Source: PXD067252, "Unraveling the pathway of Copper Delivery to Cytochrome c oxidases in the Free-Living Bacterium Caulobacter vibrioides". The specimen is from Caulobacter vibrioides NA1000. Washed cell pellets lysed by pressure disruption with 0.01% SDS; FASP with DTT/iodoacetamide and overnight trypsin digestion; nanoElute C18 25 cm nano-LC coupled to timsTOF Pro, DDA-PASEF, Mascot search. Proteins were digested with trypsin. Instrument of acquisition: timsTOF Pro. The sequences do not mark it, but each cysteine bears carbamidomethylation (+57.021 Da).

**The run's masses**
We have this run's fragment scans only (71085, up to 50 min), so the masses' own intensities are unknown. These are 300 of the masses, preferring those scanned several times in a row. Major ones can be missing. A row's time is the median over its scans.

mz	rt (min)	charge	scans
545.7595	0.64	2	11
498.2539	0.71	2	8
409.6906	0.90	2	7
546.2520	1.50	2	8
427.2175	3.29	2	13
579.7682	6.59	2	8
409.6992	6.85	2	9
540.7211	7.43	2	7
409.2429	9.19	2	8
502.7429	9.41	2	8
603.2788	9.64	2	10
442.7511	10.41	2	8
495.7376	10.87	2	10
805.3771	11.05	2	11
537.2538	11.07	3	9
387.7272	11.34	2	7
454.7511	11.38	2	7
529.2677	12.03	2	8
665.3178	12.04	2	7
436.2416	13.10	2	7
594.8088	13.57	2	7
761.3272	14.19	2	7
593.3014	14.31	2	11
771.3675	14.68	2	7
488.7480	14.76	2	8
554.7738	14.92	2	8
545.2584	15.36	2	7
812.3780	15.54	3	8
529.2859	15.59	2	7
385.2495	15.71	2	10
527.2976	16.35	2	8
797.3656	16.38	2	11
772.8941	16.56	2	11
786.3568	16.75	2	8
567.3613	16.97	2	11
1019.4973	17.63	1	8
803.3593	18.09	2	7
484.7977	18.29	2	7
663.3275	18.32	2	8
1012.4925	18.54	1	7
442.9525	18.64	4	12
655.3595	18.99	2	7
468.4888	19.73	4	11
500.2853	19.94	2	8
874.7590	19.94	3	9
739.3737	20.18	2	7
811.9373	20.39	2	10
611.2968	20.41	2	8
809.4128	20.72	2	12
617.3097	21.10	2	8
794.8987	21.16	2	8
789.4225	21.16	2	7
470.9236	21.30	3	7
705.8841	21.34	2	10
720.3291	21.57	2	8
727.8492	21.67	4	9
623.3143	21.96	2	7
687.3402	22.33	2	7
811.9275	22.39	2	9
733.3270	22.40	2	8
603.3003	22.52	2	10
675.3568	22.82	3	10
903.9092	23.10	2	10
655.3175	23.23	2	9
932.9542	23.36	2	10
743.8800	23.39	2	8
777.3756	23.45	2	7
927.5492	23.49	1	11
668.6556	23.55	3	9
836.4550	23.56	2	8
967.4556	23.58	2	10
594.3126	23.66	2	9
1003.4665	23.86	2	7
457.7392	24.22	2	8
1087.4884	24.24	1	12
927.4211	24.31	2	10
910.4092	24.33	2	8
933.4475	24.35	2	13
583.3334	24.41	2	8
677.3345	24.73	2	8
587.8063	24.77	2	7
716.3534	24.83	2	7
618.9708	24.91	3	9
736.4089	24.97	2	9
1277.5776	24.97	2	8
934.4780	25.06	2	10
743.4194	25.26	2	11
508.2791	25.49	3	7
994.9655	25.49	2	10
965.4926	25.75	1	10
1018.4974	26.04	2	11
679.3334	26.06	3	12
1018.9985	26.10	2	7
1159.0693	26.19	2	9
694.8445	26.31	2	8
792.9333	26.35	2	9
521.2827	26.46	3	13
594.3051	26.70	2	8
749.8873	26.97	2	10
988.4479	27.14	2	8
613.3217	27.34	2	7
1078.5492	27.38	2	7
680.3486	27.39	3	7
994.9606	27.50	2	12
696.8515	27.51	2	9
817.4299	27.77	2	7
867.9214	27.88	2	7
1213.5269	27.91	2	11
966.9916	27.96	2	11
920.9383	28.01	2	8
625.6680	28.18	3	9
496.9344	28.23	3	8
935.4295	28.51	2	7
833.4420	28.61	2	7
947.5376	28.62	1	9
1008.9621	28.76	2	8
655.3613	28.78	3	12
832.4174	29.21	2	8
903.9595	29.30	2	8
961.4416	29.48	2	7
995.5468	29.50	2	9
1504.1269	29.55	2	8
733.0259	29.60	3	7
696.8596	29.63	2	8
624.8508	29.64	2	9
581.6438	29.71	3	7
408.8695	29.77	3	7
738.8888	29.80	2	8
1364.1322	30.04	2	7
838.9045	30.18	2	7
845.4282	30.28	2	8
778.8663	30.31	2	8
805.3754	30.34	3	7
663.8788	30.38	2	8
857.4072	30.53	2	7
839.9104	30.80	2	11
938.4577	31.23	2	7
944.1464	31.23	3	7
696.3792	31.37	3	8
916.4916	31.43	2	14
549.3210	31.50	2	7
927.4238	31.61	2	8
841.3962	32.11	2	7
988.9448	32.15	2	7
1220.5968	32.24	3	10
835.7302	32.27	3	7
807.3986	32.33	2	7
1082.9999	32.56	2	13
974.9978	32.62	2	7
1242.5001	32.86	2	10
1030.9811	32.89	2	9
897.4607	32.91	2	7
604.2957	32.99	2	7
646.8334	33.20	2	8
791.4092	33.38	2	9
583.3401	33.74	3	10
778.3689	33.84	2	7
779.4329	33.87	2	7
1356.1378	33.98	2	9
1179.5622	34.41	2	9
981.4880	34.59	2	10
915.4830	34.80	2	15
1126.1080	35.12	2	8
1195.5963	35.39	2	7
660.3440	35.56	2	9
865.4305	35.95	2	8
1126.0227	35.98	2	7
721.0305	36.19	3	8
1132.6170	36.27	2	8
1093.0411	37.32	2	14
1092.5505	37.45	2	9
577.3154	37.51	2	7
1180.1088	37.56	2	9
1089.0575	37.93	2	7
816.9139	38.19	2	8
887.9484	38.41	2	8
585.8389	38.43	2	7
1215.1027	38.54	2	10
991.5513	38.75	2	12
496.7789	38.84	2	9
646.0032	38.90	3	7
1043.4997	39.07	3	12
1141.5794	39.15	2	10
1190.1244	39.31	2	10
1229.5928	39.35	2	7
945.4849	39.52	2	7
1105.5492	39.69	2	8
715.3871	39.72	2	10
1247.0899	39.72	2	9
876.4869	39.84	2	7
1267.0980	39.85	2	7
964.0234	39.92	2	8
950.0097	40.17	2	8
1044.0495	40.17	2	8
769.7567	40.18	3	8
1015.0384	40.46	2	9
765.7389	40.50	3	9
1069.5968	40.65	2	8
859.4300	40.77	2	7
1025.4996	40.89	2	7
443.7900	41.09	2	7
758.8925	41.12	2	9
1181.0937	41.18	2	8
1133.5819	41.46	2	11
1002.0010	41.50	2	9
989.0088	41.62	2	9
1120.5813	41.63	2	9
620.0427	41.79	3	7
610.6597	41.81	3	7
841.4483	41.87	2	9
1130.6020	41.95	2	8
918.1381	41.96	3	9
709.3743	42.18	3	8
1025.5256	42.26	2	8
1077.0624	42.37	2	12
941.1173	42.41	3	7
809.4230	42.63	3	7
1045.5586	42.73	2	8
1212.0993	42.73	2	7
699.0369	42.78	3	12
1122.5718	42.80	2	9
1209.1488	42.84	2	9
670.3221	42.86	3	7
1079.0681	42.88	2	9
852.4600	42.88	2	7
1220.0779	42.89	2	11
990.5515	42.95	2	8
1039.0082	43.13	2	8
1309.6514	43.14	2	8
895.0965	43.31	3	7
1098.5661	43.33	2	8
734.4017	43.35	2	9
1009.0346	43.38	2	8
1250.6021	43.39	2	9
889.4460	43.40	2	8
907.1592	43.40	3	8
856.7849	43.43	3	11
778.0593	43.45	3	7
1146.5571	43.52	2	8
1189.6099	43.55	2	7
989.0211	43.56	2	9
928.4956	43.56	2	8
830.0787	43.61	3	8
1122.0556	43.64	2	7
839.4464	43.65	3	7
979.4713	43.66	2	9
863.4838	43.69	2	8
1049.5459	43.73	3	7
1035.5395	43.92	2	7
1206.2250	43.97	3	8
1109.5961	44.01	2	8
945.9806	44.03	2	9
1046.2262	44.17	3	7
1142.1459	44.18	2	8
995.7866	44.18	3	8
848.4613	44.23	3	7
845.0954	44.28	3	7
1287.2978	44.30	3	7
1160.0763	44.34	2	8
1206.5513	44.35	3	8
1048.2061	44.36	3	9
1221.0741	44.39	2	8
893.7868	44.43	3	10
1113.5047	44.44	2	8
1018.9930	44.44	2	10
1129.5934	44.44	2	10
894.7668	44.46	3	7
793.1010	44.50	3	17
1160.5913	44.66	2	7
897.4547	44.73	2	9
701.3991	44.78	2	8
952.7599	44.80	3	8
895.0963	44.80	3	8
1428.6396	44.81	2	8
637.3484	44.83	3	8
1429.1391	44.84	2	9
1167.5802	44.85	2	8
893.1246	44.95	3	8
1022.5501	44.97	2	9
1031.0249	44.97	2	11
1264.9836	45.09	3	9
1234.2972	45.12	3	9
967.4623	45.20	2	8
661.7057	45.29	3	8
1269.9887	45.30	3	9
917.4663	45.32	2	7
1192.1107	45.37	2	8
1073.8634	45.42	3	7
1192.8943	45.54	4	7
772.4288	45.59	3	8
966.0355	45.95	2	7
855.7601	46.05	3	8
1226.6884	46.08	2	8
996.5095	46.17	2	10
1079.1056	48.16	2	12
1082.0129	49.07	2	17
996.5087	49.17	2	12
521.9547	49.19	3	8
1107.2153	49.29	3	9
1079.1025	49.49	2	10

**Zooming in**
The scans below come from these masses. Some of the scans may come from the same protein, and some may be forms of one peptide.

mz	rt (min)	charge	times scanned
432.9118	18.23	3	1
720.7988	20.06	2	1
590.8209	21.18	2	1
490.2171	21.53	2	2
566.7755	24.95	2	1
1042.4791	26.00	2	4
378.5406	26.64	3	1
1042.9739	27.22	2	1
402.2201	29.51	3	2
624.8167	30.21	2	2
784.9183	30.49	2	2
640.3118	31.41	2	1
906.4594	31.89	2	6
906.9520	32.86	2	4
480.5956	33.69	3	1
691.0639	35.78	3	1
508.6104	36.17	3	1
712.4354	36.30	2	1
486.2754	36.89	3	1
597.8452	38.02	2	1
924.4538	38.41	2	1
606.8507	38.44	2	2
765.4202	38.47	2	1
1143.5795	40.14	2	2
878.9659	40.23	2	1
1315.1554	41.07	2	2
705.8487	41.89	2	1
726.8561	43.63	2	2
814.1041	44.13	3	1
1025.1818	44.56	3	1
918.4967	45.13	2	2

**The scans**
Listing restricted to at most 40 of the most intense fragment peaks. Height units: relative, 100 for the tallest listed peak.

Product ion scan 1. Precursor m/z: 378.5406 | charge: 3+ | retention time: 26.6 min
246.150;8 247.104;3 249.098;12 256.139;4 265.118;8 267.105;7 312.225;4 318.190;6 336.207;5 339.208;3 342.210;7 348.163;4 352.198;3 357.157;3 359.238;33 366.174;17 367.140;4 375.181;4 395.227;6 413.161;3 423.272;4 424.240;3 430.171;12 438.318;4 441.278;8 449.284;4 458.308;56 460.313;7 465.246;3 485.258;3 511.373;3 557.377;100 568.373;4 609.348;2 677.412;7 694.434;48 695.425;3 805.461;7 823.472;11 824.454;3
Best candidate: FYEHVVIAR
Confidence: confident, 99%
Other candidates: nothing close
From: Small ribosomal subunit protein bS6 (rpsF, B8GVN6)
What each peak is: 312.225 internal VVI, 339.208 y6-NH3^2+, 342.210 y3-NH3, 348.163 internal EHV-H2O, 359.238 y3, 366.174 internal EHV, 430.171 internal YEH, 441.278 y4-NH3, 449.284 internal HVVI, 458.308 y4, 465.246 internal EHVV, 485.258 y8-NH3^2+, 557.377 y5, 677.412 y6-NH3, 694.434 y6, 805.461 y7-H2O, 823.472 y7

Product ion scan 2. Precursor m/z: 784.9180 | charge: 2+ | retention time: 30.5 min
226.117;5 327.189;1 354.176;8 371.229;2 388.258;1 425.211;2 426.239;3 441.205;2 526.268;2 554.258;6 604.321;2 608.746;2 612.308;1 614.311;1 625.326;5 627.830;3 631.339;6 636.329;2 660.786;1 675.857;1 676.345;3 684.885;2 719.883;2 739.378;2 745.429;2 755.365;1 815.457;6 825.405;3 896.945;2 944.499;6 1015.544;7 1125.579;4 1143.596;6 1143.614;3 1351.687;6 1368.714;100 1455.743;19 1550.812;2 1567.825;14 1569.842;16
Best candidate: ISPQQAEALNEQLK
Confidence: confident, 99%
Other candidates: nothing close
From: Small ribosomal subunit protein bS6 (rpsF, B8GVN6)
What each peak is: 226.117 internal PQ, 354.176 internal PQQ, 371.229 y3-NH3, 388.258 y3, 425.211 internal PQQA, 426.239 b4, 441.205 internal SPQQ, 554.258 internal PQQAE, 614.311 y5-NH3, 625.326 b6, 627.830 y11-NH3^2+, 631.339 y5, 636.329 y11^2+, 675.857 y12-H2O^2+, 676.345 y12-NH3^2+, 815.457 y7, 825.405 b8, 944.499 y8, 1015.544 y9, 1125.579 y10-H2O, 1143.596 y10, 1351.687 y12-NH3, 1368.714 y12, 1455.743 y13

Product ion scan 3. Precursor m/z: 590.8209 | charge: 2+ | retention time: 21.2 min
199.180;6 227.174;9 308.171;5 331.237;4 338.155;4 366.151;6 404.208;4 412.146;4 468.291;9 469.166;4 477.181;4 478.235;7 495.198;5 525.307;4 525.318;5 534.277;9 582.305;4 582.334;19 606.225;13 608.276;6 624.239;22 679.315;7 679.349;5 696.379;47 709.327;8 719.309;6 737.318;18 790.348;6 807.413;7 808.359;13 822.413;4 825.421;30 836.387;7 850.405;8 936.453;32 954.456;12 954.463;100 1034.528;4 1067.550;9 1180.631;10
Best candidate: LIEENGGHIAK
Confidence: confident, 99%
Other candidates: nothing close
From: Small ribosomal subunit protein bS6 (rpsF, B8GVN6)
What each peak is: 199.180 a2, 227.174 b2, 308.171 internal GHI, 331.237 y3, 366.151 internal NGGH, 404.208 y8-H2O^2+, 468.291 y4, 525.318 y5, 534.277 y10^2+, 582.305 parent-NH3^2+, 582.334 y6, 679.349 y7-NH3, 696.379 y7, 807.413 y8-H2O, 822.413 a8, 825.421 y8, 850.405 b8, 936.453 y9-H2O, 954.463 y9, 1034.528 b10, 1067.550 y10, 1180.631 parent

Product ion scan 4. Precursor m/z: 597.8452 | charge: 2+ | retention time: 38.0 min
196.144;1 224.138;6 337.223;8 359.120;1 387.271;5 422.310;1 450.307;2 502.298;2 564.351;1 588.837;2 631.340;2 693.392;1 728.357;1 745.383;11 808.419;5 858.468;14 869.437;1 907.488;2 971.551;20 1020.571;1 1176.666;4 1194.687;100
Best candidate: no reliable match

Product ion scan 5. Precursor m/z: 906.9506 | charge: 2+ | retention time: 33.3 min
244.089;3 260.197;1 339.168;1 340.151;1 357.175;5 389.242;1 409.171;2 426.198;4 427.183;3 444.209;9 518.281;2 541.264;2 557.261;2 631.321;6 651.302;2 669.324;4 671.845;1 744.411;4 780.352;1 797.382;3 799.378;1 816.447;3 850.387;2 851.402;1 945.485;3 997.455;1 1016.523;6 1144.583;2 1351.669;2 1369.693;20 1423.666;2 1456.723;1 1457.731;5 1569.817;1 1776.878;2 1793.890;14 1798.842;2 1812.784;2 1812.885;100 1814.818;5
Best candidate: QDISPQQAEALNEQ(deam)LK
Confidence: confident, 98%
Other candidates: nothing close
From: Small ribosomal subunit protein bS6 (rpsF, B8GVN6)
What each peak is: 244.089 b2, 260.197 y2, 339.168 b3-H2O, 340.151 b3-NH3, 357.175 b3, 389.242 y3, 426.198 b4-H2O, 427.183 b4-NH3, 444.209 b4, 518.281 y4, 541.264 b5, 651.302 b6-H2O, 669.324 b6, 780.352 b7-NH3, 797.382 b7, 816.447 y7, 851.402 b8-NH3, 945.485 y8, 997.455 b9, 1016.523 y9, 1144.583 y10, 1351.669 y12-H2O, 1369.693 y12, 1456.723 y13, 1569.817 y14, 1812.885 parent

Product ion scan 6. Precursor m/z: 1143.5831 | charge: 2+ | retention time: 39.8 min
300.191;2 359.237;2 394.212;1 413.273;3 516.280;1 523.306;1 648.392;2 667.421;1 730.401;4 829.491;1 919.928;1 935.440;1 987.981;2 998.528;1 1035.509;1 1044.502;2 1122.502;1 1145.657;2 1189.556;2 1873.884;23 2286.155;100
Best candidate: VVLTPGVYNSAYYEHAYLAR
Confidence: probable, 90%
Other candidates: nothing close
From: Circularly permuted ATP-grasp type 2 protein (CCNA_01674, A0A0H3C758)
What each peak is: 359.237 y3, 413.273 b4, 730.401 y6, 829.491 b8, 987.981 y17^2+, 1035.509 y18-H2O^2+, 1044.502 y18^2+, 1873.884 y16, 2286.155 parent

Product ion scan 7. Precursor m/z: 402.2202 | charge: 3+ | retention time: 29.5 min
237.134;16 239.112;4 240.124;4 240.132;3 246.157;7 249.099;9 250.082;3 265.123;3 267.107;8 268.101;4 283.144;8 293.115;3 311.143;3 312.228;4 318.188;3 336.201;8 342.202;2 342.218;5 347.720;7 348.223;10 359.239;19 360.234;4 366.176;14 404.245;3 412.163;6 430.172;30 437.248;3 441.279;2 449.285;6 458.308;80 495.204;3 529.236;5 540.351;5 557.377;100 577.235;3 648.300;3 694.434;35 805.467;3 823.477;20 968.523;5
Compared with scan 1, this peptide measures about 71.04 Da heavier. Shared peaks include that scan's y3, y4, y5, y6 and y7.
Best candidate: AFYEHVVIAR
Confidence: confident, 99%
Other candidates: nothing close
From: Small ribosomal subunit protein bS6 (rpsF, B8GVN6)
What each peak is: 237.134 internal HV, 239.112 internal EH-CO, 246.157 y2, 249.099 internal EH-H2O, 267.107 internal EH, 293.115 internal YE, 312.228 internal VVI, 336.201 internal HVV, 347.720 y6^2+, 359.239 y3, 366.176 internal EHV, 412.163 internal YEH-H2O, 430.172 internal YEH, 441.279 y4-NH3, 449.285 internal HVVI, 458.308 y4, 529.236 internal YEHV, 540.351 y5-NH3, 557.377 y5, 694.434 y6, 805.467 y7-H2O, 823.477 y7, 968.523 y8-H2O

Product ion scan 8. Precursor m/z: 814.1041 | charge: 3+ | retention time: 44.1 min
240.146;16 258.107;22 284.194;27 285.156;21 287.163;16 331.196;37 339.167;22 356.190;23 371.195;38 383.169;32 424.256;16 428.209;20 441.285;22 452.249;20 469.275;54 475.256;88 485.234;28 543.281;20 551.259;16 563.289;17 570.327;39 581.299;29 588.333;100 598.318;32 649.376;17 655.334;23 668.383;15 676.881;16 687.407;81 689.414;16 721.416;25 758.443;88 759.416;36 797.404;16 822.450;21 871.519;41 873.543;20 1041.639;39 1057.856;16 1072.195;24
Best candidate: GNLAIEGAATTAGGGGTGLLAVLGSSPK
Confidence: confident, 99%
Other candidates: nothing close
From: Translocation and assembly module TamB C-terminal domain-containing protein (CCNA_01676, A0A0H3C8I6)
What each peak is: 258.107 internal EGA, 284.194 internal GLL, 285.156 b3, 331.196 y3, 339.167 b4-NH3, 356.190 b4, 452.249 b5-NH3, 469.275 b5, 475.256 y5, 570.327 y6-H2O, 581.299 b6-NH3, 588.333 y6, 598.318 b6, 655.334 b7, 676.881 y16-H2O^2+, 687.407 y7, 721.416 y17^2+, 758.443 y8, 797.404 b9, 822.450 y19^2+, 871.519 y9, 1041.639 y11

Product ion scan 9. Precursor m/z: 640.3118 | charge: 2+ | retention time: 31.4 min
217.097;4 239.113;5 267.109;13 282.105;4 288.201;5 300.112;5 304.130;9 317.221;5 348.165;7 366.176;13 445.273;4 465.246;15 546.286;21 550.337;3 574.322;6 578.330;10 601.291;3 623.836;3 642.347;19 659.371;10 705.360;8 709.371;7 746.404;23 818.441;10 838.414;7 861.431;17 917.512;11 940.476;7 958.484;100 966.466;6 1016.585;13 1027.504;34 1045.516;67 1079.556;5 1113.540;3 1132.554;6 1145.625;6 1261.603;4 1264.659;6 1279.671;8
Best candidate: FSSPDSIEEIR
Confidence: confident, 99%
Other candidates: nothing close
From: Glycosyltransferase family 1 protein (CCNA_03922, A0A0H3J1H3)
What each peak is: 217.097 b2-H2O, 288.201 y2, 304.130 b3-H2O, 546.286 y4, 642.347 y5-NH3, 659.371 y5, 746.404 y6, 861.431 y7, 940.476 y8-H2O, 958.484 y8, 1027.504 y9-H2O, 1045.516 y9, 1132.554 y10

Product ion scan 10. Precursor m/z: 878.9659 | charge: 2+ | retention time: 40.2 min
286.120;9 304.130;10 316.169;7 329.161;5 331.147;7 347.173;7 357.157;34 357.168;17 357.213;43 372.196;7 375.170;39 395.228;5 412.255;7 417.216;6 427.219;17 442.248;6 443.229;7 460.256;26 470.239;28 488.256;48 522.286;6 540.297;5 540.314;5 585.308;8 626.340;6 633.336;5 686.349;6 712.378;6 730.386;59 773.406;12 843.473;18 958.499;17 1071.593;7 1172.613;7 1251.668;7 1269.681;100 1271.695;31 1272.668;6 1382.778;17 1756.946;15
Best candidate: unknown

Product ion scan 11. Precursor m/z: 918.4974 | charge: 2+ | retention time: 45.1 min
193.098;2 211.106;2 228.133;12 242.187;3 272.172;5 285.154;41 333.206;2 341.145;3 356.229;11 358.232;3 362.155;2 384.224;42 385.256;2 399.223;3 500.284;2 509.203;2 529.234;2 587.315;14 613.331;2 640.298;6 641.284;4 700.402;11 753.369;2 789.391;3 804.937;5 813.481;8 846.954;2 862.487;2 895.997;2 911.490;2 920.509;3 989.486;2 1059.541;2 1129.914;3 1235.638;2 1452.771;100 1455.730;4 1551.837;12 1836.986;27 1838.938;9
Best candidate: NLGVPENADILLSDLPR
Confidence: confident, 99%
Other candidates: nothing close
From: histidine kinase (CCNA_02967, A0A0H3CBZ2)
What each peak is: 211.106 b2-NH3, 228.133 b2, 272.172 y2, 285.154 b3, 341.145 internal PEN, 356.229 a4, 384.224 b4, 385.256 y3, 500.284 y4, 587.315 y5, 640.298 internal PENADI, 700.402 y6, 804.937 y15^2+, 813.481 y7, 1452.771 y13, 1551.837 y14

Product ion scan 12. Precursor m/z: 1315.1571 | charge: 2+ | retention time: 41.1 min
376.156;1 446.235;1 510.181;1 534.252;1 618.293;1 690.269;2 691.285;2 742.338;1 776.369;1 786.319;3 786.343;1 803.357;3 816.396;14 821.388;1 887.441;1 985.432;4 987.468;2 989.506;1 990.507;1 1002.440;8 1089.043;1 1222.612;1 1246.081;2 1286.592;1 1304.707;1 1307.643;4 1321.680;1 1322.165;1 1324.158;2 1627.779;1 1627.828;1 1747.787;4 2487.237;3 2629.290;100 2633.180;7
Best candidate: ADPENYIAQPTIQLSTAPCLVDGR
Confidence: probable, 90%
Other candidates: nothing close
From: Circularly permuted ATP-grasp type 2 protein (CCNA_01674, A0A0H3C758)
What each peak is: 446.235 y4, 510.181 b5-NH3, 690.269 b6, 786.319 b7-NH3, 803.357 b7, 816.396 y7, 887.441 y8, 985.432 b9-NH3, 1002.440 b9, 1627.828 y15, 2629.290 parent

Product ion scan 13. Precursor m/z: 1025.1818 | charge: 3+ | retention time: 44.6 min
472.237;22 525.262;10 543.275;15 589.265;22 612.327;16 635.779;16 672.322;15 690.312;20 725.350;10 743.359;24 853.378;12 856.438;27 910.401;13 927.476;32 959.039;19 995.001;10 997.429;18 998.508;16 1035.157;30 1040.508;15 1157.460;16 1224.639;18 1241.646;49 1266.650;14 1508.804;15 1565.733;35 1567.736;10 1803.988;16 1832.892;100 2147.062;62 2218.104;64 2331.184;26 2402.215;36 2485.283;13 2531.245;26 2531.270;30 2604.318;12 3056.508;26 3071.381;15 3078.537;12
Best candidate: SGVDLAEALAASRPGLPVVLCSGYTGGDQGR
Confidence: confident, 99%
Other candidates: nothing close
From: histidine kinase (CCNA_02967, A0A0H3CBZ2)
What each peak is: 472.237 b5, 525.262 b6-H2O, 543.275 b6, 589.265 y6, 612.327 b13-H2O^2+, 635.779 y12^2+, 672.322 b7, 690.312 y7, 725.350 b8-H2O, 743.359 b8, 853.378 y8, 856.438 b9, 910.401 y9, 927.476 b10, 959.039 b20^2+, 995.001 y19^2+, 997.429 y10, 998.508 b11, 1157.460 y11, 1241.646 b13, 1508.804 b16, 1565.733 y15, 1803.988 b19, 1832.892 y18, 2147.062 y21, 2218.104 y22, 2331.184 y23, 2402.215 y24, 2485.283 b25, 2531.270 y25

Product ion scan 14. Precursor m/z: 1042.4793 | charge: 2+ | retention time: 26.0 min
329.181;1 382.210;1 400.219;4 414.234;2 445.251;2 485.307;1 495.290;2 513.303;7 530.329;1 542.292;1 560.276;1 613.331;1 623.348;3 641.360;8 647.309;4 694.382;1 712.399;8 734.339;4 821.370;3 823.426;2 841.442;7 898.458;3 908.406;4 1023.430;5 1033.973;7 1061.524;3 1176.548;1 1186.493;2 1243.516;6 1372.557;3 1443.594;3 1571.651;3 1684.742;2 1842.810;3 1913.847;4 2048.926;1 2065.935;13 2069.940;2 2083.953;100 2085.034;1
Best candidate: VAASALQAEGYDSSSSDGNVR
Confidence: confident, 99%
Other candidates: nothing close
From: Glycosyltransferase family 1 protein (CCNA_03922, A0A0H3J1H3)
What each peak is: 329.181 b4, 382.210 b5-H2O, 400.219 b5, 445.251 y4, 485.307 a6, 495.290 b6-H2O, 513.303 b6, 560.276 y5, 623.348 b7-H2O, 641.360 b7, 647.309 y6, 694.382 b8-H2O, 712.399 b8, 734.339 y7, 821.370 y8, 823.426 b9-H2O, 841.442 b9, 898.458 b10, 908.406 y9, 1023.430 y10, 1033.973 parent-NH3^2+, 1061.524 b11, 1176.548 b12, 1186.493 y11, 1243.516 y12, 1372.557 y13, 1443.594 y14, 1571.651 y15, 1684.742 y16, 1842.810 y18, 1913.847 y19, 2083.953 parent

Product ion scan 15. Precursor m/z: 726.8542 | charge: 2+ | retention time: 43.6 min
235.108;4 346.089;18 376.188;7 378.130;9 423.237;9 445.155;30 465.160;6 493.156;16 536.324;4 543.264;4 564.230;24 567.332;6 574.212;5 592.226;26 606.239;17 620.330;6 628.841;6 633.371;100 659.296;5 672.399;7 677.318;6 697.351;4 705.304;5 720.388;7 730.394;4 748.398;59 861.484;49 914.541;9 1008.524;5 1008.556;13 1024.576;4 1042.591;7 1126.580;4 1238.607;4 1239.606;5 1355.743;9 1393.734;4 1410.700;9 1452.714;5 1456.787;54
Best candidate: VDDDFIDPLTFR
Confidence: confident, 99%
Other candidates: nothing close
From: Circularly permuted ATP-grasp type 2 protein (CCNA_01674, A0A0H3C758)
What each peak is: 346.089 internal DDD, 376.188 internal DFI, 378.130 internal DDF, 423.237 y3, 445.155 b4, 493.156 internal DDDF, 536.324 y4, 564.230 a5, 574.212 b5-H2O, 592.226 b5, 633.371 y5, 677.318 y11^2+, 705.304 b6, 730.394 y6-H2O, 748.398 y6, 861.484 y7, 1008.556 y8, 1238.607 y10, 1239.606 y10 isotope

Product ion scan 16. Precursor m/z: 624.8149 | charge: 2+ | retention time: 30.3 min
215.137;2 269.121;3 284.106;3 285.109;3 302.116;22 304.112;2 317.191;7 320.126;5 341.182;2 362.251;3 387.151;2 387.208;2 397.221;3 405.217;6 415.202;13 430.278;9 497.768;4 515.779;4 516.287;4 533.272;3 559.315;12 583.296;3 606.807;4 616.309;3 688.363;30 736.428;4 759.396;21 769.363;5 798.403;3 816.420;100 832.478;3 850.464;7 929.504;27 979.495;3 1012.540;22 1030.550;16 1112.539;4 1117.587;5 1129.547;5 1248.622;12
Best candidate: MSTLGAEELAAR
Confidence: confident, 99%
Other candidates: nothing close
From: Circularly permuted ATP-grasp type 2 protein (CCNA_01674, A0A0H3C758)
What each peak is: 215.137 internal TL, 302.116 b3-H2O, 317.191 y3, 320.126 b3, 387.151 internal GAEE, 415.202 b4-H2O, 430.278 y4, 515.779 y10^2+, 559.315 y5, 616.309 parent-NH3^2+, 688.363 y6, 759.396 y7, 798.403 y8-H2O, 816.420 y8, 929.504 y9, 1012.540 y10-H2O, 1030.550 y10, 1117.587 y11, 1248.622 parent

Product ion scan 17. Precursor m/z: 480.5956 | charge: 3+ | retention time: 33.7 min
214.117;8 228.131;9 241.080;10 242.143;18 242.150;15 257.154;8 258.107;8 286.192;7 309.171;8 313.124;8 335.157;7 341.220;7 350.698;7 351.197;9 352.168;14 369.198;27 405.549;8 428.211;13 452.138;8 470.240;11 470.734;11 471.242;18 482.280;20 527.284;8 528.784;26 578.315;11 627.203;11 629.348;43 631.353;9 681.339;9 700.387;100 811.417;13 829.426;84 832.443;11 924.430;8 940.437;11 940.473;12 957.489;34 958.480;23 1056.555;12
Best candidate: AAAAVVQEAFLHGR
Confidence: confident, 99%
Other candidates: nothing close
From: 3-isopropylmalate dehydratase large subunit (leuC, B8GY66)
What each peak is: 214.117 b3, 242.150 internal AAV, 258.107 internal QE, 350.698 y6^2+, 352.168 y3-NH3, 369.198 y3, 428.211 internal VQEA, 470.240 y8-H2O^2+, 470.734 y8-NH3^2+, 482.280 y4, 528.784 y9^2+, 578.315 y10^2+, 629.348 y5, 700.387 y6, 811.417 b9, 829.426 y7, 940.473 b10-H2O, 957.489 y8, 1056.555 y9

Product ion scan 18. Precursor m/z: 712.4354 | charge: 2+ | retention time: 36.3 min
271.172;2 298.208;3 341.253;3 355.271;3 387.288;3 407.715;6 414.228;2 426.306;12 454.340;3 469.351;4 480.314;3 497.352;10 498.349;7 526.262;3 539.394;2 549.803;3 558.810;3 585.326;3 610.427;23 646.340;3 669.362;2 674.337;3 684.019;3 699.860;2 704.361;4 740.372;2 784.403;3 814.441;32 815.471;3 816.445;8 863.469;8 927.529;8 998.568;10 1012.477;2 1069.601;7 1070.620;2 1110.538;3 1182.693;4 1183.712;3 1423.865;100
Best candidate: KLIAALPAGISVDR
Confidence: probable, 90%
Other candidates: nothing close
From: Glycosyltransferase family 1 protein (CCNA_03922, A0A0H3J1H3)
What each peak is: 355.271 b3, 426.306 b4, 469.351 a5, 480.314 b5-NH3, 497.352 b5, 610.427 b6, 646.340 y6, 814.441 y8, 927.529 y9, 998.568 y10, 1069.601 y11, 1182.693 y12, 1423.865 parent

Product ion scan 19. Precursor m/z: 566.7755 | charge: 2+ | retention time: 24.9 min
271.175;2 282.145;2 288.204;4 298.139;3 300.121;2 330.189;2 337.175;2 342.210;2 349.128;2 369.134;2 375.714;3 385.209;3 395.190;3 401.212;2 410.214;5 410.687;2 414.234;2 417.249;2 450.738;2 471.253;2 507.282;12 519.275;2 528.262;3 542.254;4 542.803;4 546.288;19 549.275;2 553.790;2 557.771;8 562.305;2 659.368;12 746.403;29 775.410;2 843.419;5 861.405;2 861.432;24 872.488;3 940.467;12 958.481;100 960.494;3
Compared with scan 9, the neutral mass is about 147.07 Da lighter. Shared peaks include scan 9's y2, y4, y5, y6, y7 and y8.
Best candidate: SSPDSIEEIR
Confidence: confident, 99%
Other candidates: nothing close
From: Glycosyltransferase family 1 protein (CCNA_03922, A0A0H3J1H3)
What each peak is: 271.175 y2-NH3, 288.204 y2, 300.121 internal SPD, 330.189 y5^2+, 369.134 b4-H2O, 417.249 y3, 546.288 y4, 557.771 parent-H2O^2+, 659.368 y5, 746.403 y6, 843.419 y7-H2O, 861.432 y7, 940.467 y8-H2O, 958.481 y8

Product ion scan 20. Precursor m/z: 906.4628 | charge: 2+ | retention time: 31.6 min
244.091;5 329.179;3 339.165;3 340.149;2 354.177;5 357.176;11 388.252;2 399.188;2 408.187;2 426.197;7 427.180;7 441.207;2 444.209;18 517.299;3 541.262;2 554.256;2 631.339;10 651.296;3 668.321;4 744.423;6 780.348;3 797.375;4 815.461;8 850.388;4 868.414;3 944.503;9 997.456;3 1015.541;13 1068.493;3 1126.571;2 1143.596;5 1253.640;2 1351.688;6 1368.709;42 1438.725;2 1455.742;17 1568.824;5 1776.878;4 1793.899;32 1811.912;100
Relative to scan 5, this peptide measures about 0.98 Da lighter. The peaks in common include scan 5's b2, b3, b4, b5, b7 and b9. Moved by the same mass: scan 5's y4 to 517.299, y7 to 815.461, y8 to 944.503, y9 to 1015.541, y10 to 1143.596.
Best candidate: QDISPQQAEALNEQLK
Confidence: confident, 99%
Other candidates: nothing close
From: Small ribosomal subunit protein bS6 (rpsF, B8GVN6)
What each peak is: 244.091 b2, 329.179 a3, 339.165 b3-H2O, 340.149 b3-NH3, 354.177 internal PQQ, 357.176 b3, 388.252 y3, 426.197 b4-H2O, 427.180 b4-NH3, 441.207 internal SPQQ, 444.209 b4, 517.299 y4, 541.262 b5, 554.256 internal PQQAE, 631.339 y5, 744.423 y6, 780.348 b7-NH3, 797.375 b7, 815.461 y7, 868.414 b8, 944.503 y8, 997.456 b9, 1015.541 y9, 1068.493 b10, 1126.571 y10-NH3, 1143.596 y10, 1253.640 y11-H2O, 1351.688 y12-NH3, 1368.709 y12, 1438.725 y13-NH3, 1455.742 y13, 1568.824 y14, 1811.912 parent

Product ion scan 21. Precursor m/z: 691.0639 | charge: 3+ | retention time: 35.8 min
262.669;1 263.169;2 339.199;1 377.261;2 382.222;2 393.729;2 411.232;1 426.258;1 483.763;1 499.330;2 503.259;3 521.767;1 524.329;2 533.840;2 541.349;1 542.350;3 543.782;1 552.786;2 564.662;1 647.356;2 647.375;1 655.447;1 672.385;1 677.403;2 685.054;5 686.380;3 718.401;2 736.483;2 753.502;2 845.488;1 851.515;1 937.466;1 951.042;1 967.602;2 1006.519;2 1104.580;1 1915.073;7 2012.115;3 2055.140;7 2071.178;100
Best candidate: RPGAPPAATGEVVDVLPLRR
Confidence: probable, 90%
Other candidates: nothing close
From: Molybdopterin molybdenumtransferase (CCNA_03315, A0A0H3CCZ0)
What each peak is: 262.669 y4-NH3^2+, 377.261 y6^2+, 382.222 b4, 426.258 y7-NH3^2+, 503.259 b11^2+, 524.329 y4-NH3, 533.840 y9^2+, 541.349 y4, 543.782 b12-H2O^2+, 552.786 b12^2+, 647.356 b7, 677.403 y12^2+, 685.054 parent-H2O^3+, 718.401 b8, 736.483 y6-NH3, 753.502 y6, 845.488 y16^2+, 851.515 y7-NH3, 967.602 y8, 1104.580 b12, 1915.073 y19, 2071.178 parent

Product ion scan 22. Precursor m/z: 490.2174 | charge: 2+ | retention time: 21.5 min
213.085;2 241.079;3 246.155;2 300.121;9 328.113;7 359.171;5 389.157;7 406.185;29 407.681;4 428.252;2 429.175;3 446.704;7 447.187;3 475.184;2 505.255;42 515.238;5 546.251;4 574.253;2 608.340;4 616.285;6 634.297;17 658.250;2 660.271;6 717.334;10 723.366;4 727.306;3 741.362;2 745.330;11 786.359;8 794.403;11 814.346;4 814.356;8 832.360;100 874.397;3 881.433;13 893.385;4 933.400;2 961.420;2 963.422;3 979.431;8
Best candidate: FGDGPMEAR
Confidence: likely, 75%
Other candidates: another sequence or form, unlikely, 25%
From: Translocation and assembly module TamB C-terminal domain-containing protein (CCNA_01676, A0A0H3C8I6) (or a close relative), if the peptide is right
What each peak is: 246.155 y2, 407.681 y8-H2O^2+, 814.346 y8-H2O, 832.360 y8, 979.431 parent

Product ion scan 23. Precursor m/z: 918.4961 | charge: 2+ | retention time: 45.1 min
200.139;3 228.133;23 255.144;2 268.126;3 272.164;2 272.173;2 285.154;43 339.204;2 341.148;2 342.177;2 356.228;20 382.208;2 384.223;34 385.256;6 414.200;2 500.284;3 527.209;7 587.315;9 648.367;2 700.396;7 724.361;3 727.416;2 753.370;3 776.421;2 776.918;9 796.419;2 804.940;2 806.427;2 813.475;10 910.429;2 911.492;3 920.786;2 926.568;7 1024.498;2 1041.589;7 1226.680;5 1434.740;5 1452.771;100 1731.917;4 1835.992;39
The same precursor as scan 11 and at about the same time. Shared peaks include that scan's y2, y3, y4, y5, y6, y7, y13 and y15^2+.
Best candidate: NLGVPENADILLSDLPR
Confidence: confident, 99%
Other candidates: nothing close
From: histidine kinase (CCNA_02967, A0A0H3CBZ2)
What each peak is: 200.139 a2, 228.133 b2, 255.144 y2-NH3, 268.126 b3-NH3, 272.173 y2, 285.154 b3, 341.148 internal PEN, 356.228 a4, 384.223 b4, 385.256 y3, 414.200 internal NADI, 500.284 y4, 527.209 internal PENAD, 587.315 y5, 700.396 y6, 724.361 b7, 776.421 y14^2+, 796.419 y15-NH3^2+, 804.940 y15^2+, 813.475 y7, 910.429 b9, 926.568 y8, 1041.589 y9, 1226.680 y11, 1434.740 y13-H2O, 1452.771 y13, 1835.992 parent

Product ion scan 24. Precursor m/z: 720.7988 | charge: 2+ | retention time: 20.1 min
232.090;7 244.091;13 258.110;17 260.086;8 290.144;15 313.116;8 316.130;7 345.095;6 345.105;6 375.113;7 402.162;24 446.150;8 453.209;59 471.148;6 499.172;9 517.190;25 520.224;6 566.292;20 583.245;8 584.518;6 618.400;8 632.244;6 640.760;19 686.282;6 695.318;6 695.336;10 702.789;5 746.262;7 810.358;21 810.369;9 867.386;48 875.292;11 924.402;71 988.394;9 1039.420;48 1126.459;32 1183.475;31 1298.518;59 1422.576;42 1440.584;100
Best candidate: AADGSDGGDEIYDR
Confidence: confident, 99%
Other candidates: nothing close
From: Glycosyltransferase family 1 protein (CCNA_03922, A0A0H3J1H3)
What each peak is: 244.091 internal ADG, 258.110 b3, 260.086 internal DGS, 290.144 y2, 345.105 internal DGGD, 375.113 internal DGSD, 402.162 b5, 453.209 y3, 499.172 b6-H2O, 517.190 b6, 520.224 y9^2+, 566.292 y4, 583.245 y11-H2O^2+, 640.760 y12-H2O^2+, 695.336 y5, 746.262 b9, 810.358 y6, 867.386 y7, 875.292 b10, 924.402 y8, 988.394 b11, 1039.420 y9, 1126.459 y10, 1183.475 y11, 1298.518 y12, 1440.584 parent

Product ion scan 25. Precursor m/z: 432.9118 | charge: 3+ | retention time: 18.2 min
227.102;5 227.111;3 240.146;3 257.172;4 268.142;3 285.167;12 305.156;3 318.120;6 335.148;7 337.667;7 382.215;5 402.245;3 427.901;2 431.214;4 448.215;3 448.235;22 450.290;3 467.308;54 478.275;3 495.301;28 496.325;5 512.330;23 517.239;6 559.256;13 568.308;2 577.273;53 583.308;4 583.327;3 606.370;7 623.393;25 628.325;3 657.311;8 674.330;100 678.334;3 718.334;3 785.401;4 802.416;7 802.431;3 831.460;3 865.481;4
Best candidate: RQPLKPEICR
Confidence: confident, 99%
Other candidates: nothing close
From: histidine kinase (CCNA_02967, A0A0H3CBZ2)
What each peak is: 227.102 internal PE, 257.172 a2, 268.142 b2-NH3, 285.167 b2, 318.120 y2-NH3, 335.148 y2, 337.667 y5^2+, 382.215 b3, 431.214 y3-NH3, 448.235 y3, 467.308 a4, 478.275 b4-NH3, 495.301 b4, 559.256 y4-H2O, 577.273 y4, 606.370 b5-NH3, 623.393 b5, 657.311 y5-NH3, 674.330 y5, 785.401 y6-NH3, 802.431 y6

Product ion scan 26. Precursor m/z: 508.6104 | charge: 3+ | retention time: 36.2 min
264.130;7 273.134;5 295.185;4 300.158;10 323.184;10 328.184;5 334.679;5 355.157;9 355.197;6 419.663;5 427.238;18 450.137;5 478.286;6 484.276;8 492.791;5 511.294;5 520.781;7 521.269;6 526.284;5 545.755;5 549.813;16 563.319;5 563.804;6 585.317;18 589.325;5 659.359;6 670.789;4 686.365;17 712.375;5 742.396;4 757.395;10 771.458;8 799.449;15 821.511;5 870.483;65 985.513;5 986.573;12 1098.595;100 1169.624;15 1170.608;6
Best candidate: KGHYSLLAIDAPAPA
Confidence: probable, 90%
Other candidates: nothing close
From: Small ribosomal subunit protein bS6 (rpsF, B8GVN6)
What each peak is: 295.185 a3, 300.158 internal AID, 323.184 b3, 334.679 b6-H2O^2+, 355.197 y4, 427.238 b8-NH3^2+, 585.317 b11^2+, 686.365 b6, 799.449 b7, 870.483 b8, 1098.595 b10, 1169.624 b11

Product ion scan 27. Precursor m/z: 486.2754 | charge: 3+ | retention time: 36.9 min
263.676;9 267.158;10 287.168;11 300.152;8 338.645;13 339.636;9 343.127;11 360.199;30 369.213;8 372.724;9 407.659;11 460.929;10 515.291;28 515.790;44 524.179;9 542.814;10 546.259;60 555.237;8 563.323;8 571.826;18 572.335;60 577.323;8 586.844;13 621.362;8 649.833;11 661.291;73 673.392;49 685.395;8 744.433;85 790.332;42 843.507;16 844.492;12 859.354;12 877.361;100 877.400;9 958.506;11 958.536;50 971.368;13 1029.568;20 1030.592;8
Best candidate: SAGVLADVAEQLKR
Confidence: confident, 99%
Other candidates: nothing close
From: Glycosyltransferase family 1 protein (CCNA_03922, A0A0H3J1H3)
What each peak is: 372.724 y6^2+, 515.291 y9^2+, 563.323 y10-NH3^2+, 571.826 y10^2+, 621.362 y11^2+, 673.392 y5, 685.395 y13^2+, 744.433 y6, 843.507 y7, 958.536 y8, 1029.568 y9

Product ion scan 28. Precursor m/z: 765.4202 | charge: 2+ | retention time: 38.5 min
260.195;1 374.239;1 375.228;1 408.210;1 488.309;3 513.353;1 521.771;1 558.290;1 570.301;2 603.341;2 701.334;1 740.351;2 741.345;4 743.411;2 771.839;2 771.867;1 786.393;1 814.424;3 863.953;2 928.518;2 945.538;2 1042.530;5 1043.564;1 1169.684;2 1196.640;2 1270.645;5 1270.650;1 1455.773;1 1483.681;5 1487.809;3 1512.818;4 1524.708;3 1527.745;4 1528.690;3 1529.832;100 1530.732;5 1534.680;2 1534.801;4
Best candidate: RPTTGGMILDLDLK
Confidence: probable, 90%
Other candidates: nothing close
From: Translocation and assembly module TamB C-terminal domain-containing protein (CCNA_01676, A0A0H3C8I6)
What each peak is: 260.195 y2, 375.228 y3, 488.309 y4, 521.771 b10^2+, 570.301 b6, 603.341 y5, 701.334 b7, 814.424 b8, 1042.530 b10, 1270.645 b12, 1529.832 parent

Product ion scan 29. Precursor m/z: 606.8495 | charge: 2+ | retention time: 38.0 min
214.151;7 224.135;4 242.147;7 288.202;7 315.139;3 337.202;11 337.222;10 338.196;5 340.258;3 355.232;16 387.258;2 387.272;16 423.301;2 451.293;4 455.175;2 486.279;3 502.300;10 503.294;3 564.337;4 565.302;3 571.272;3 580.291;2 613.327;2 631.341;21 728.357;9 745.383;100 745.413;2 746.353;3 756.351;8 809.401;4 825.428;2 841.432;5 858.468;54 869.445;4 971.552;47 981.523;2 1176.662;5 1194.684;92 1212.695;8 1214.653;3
Best candidate: QLLINEDVLR
Confidence: confident, 99%
Other candidates: nothing close
From: Small ribosomal subunit protein bS6 (rpsF, B8GVN6)
What each peak is: 214.151 a2, 242.147 b2, 288.202 y2, 337.222 b3-H2O, 340.258 internal LLI, 355.232 b3, 387.272 y3, 451.293 b4-NH3, 486.279 y8^2+, 502.300 y4, 613.327 y5-H2O, 631.341 y5, 728.357 y6-NH3, 745.383 y6, 809.401 b7-NH3, 841.432 y7-NH3, 858.468 y7, 971.552 y8, 1212.695 parent

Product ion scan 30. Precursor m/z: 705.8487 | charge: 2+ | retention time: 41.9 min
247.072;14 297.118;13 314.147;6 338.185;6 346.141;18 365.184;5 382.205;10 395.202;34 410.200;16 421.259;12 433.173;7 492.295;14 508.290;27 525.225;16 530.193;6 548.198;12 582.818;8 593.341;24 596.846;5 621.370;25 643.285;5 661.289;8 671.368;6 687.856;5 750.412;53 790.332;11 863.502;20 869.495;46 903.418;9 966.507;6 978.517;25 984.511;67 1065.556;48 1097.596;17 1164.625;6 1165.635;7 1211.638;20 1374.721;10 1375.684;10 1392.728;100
Best candidate: MDVSDLELLGYR
Confidence: confident, 99%
Other candidates: nothing close
From: Translocation and assembly module TamB C-terminal domain-containing protein (CCNA_01676, A0A0H3C8I6)
What each peak is: 247.072 b2, 338.185 y2, 346.141 b3, 395.202 y3, 433.173 b4, 508.290 y4, 530.193 b5-H2O, 548.198 b5, 582.818 y10^2+, 621.370 y5, 643.285 b6-H2O, 661.289 b6, 750.412 y6, 790.332 b7, 863.502 y7, 903.418 b8, 978.517 y8, 1065.556 y9, 1164.625 y10, 1165.635 y10 isotope
Probably co-isolated: QANIDYLTAFVR, 2+, precursor 705.87. Ions: 314.147 b3, 492.295 y4, 593.341 y5, 984.511 y8, 1097.596 y9, 1211.638 y10

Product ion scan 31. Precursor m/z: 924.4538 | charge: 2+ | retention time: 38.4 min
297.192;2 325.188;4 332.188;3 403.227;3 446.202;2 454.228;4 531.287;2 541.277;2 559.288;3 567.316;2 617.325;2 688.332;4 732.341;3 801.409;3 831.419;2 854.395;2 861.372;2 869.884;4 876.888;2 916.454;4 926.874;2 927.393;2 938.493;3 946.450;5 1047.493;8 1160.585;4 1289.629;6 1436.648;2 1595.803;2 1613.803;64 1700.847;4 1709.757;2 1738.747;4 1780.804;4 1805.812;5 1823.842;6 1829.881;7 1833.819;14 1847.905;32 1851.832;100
Best candidate: FSPGGIELTDVDVDAGGAK
Confidence: confident, 99%
Other candidates: nothing close
From: Translocation and assembly module TamB C-terminal domain-containing protein (CCNA_01676, A0A0H3C8I6)
What each peak is: 325.188 internal PGGI, 332.188 y4, 403.227 y5, 446.202 b5, 454.228 internal PGGIE, 541.277 b6-H2O, 559.288 b6, 567.316 internal PGGIEL, 617.325 y7, 688.332 b7, 732.341 y8, 801.409 b8, 831.419 y9, 946.450 y10, 1047.493 y11, 1160.585 y12, 1289.629 y13, 1595.803 y17-H2O, 1613.803 y17, 1700.847 y18, 1847.905 parent

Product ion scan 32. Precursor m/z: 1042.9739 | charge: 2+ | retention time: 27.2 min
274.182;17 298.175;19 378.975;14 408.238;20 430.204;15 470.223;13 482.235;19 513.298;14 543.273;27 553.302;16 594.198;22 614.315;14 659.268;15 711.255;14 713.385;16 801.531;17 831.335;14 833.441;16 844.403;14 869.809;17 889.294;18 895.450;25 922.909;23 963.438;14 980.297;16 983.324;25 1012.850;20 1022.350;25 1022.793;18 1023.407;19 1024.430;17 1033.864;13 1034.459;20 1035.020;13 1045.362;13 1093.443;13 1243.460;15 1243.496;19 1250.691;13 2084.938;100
Best candidate: no reliable match

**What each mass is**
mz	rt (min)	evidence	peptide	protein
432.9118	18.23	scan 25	RQPLKPEICR	histidine kinase (A0A0H3CBZ2)
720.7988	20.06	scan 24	AADGSDGGDEIYDR	Glycosyltransferase family 1 protein (A0A0H3J1H3)
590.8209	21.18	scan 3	LIEENGGHIAK	rpsF
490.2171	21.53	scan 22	FGDGPMEAR (uncertain)	Translocation and assembly module TamB C-terminal domain-containing protein (A0A0H3C8I6) (or a close relative), if the peptide is right
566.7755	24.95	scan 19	SSPDSIEEIR	Glycosyltransferase family 1 protein (A0A0H3J1H3)
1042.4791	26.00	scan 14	VAASALQAEGYDSSSSDGNVR	Glycosyltransferase family 1 protein (A0A0H3J1H3)
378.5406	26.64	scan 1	FYEHVVIAR	rpsF
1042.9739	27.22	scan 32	unknown	-
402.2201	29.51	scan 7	AFYEHVVIAR	rpsF
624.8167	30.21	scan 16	MSTLGAEELAAR	Circularly permuted ATP-grasp type 2 protein (A0A0H3C758)
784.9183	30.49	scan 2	ISPQQAEALNEQLK	rpsF
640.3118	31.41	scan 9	FSSPDSIEEIR	Glycosyltransferase family 1 protein (A0A0H3J1H3)
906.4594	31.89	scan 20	QDISPQQAEALNEQLK	rpsF
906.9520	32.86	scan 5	QDISPQQAEALNEQ(deam)LK	rpsF
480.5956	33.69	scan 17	AAAAVVQEAFLHGR	leuC
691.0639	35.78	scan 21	RPGAPPAATGEVVDVLPLRR	Molybdopterin molybdenumtransferase (A0A0H3CCZ0)
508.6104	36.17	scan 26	KGHYSLLAIDAPAPA	rpsF
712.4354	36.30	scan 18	KLIAALPAGISVDR	Glycosyltransferase family 1 protein (A0A0H3J1H3)
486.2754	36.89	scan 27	SAGVLADVAEQLKR	Glycosyltransferase family 1 protein (A0A0H3J1H3)
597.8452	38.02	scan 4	unknown	-
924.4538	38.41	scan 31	FSPGGIELTDVDVDAGGAK	Translocation and assembly module TamB C-terminal domain-containing protein (A0A0H3C8I6)
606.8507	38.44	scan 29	QLLINEDVLR	rpsF
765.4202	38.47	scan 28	RPTTGGMILDLDLK	Translocation and assembly module TamB C-terminal domain-containing protein (A0A0H3C8I6)
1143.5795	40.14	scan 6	VVLTPGVYNSAYYEHAYLAR	Circularly permuted ATP-grasp type 2 protein (A0A0H3C758)
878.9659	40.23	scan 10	unknown	-
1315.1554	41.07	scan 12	ADPENYIAQPTIQLSTAPCLVDGR	Circularly permuted ATP-grasp type 2 protein (A0A0H3C758)
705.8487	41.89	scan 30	MDVSDLELLGYR	Translocation and assembly module TamB C-terminal domain-containing protein (A0A0H3C8I6)
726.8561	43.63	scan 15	VDDDFIDPLTFR	Circularly permuted ATP-grasp type 2 protein (A0A0H3C758)
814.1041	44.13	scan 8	GNLAIEGAATTAGGGGTGLLAVLGSSPK	Translocation and assembly module TamB C-terminal domain-containing protein (A0A0H3C8I6)
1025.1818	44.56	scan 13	SGVDLAEALAASRPGLPVVLCSGYTGGDQGR	histidine kinase (A0A0H3CBZ2)
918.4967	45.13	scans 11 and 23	NLGVPENADILLSDLPR	histidine kinase (A0A0H3CBZ2)

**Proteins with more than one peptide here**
- Scans 1, 2, 3, 5, 7, 20, 26 and 29: 7 peptides of Small ribosomal subunit protein bS6 (rpsF, B8GVN6). These scans cover residues 2-27, 29-39, 57-71 and 78-87 of its 126 residues.
- Scans 6, 12, 15 and 16: 4 peptides of Circularly permuted ATP-grasp type 2 protein (CCNA_01674, A0A0H3C758). These scans cover residues 48-59, 239-258, 295-306 and 416-439 of its 506 residues.
- Scans 8, 28, 30 and 31: 4 peptides of Translocation and assembly module TamB C-terminal domain-containing protein (CCNA_01676, A0A0H3C8I6). These scans cover residues 376-387, 402-429, 662-680 and 1137-1150 of its 1373 residues. Scan 22 may belong here too.
- Scans 9, 14, 18, 19, 24 and 27: 6 peptides of Glycosyltransferase family 1 protein (CCNA_03922, A0A0H3J1H3). These scans cover residues 9-36, 62-72, 226-246 and 336-349 of its 353 residues.
- Scans 11, 13, 23 and 25: 3 peptides of histidine kinase (CCNA_02967, A0A0H3CBZ2). These scans cover residues 187-203, 499-508 and 741-771 of its 799 residues.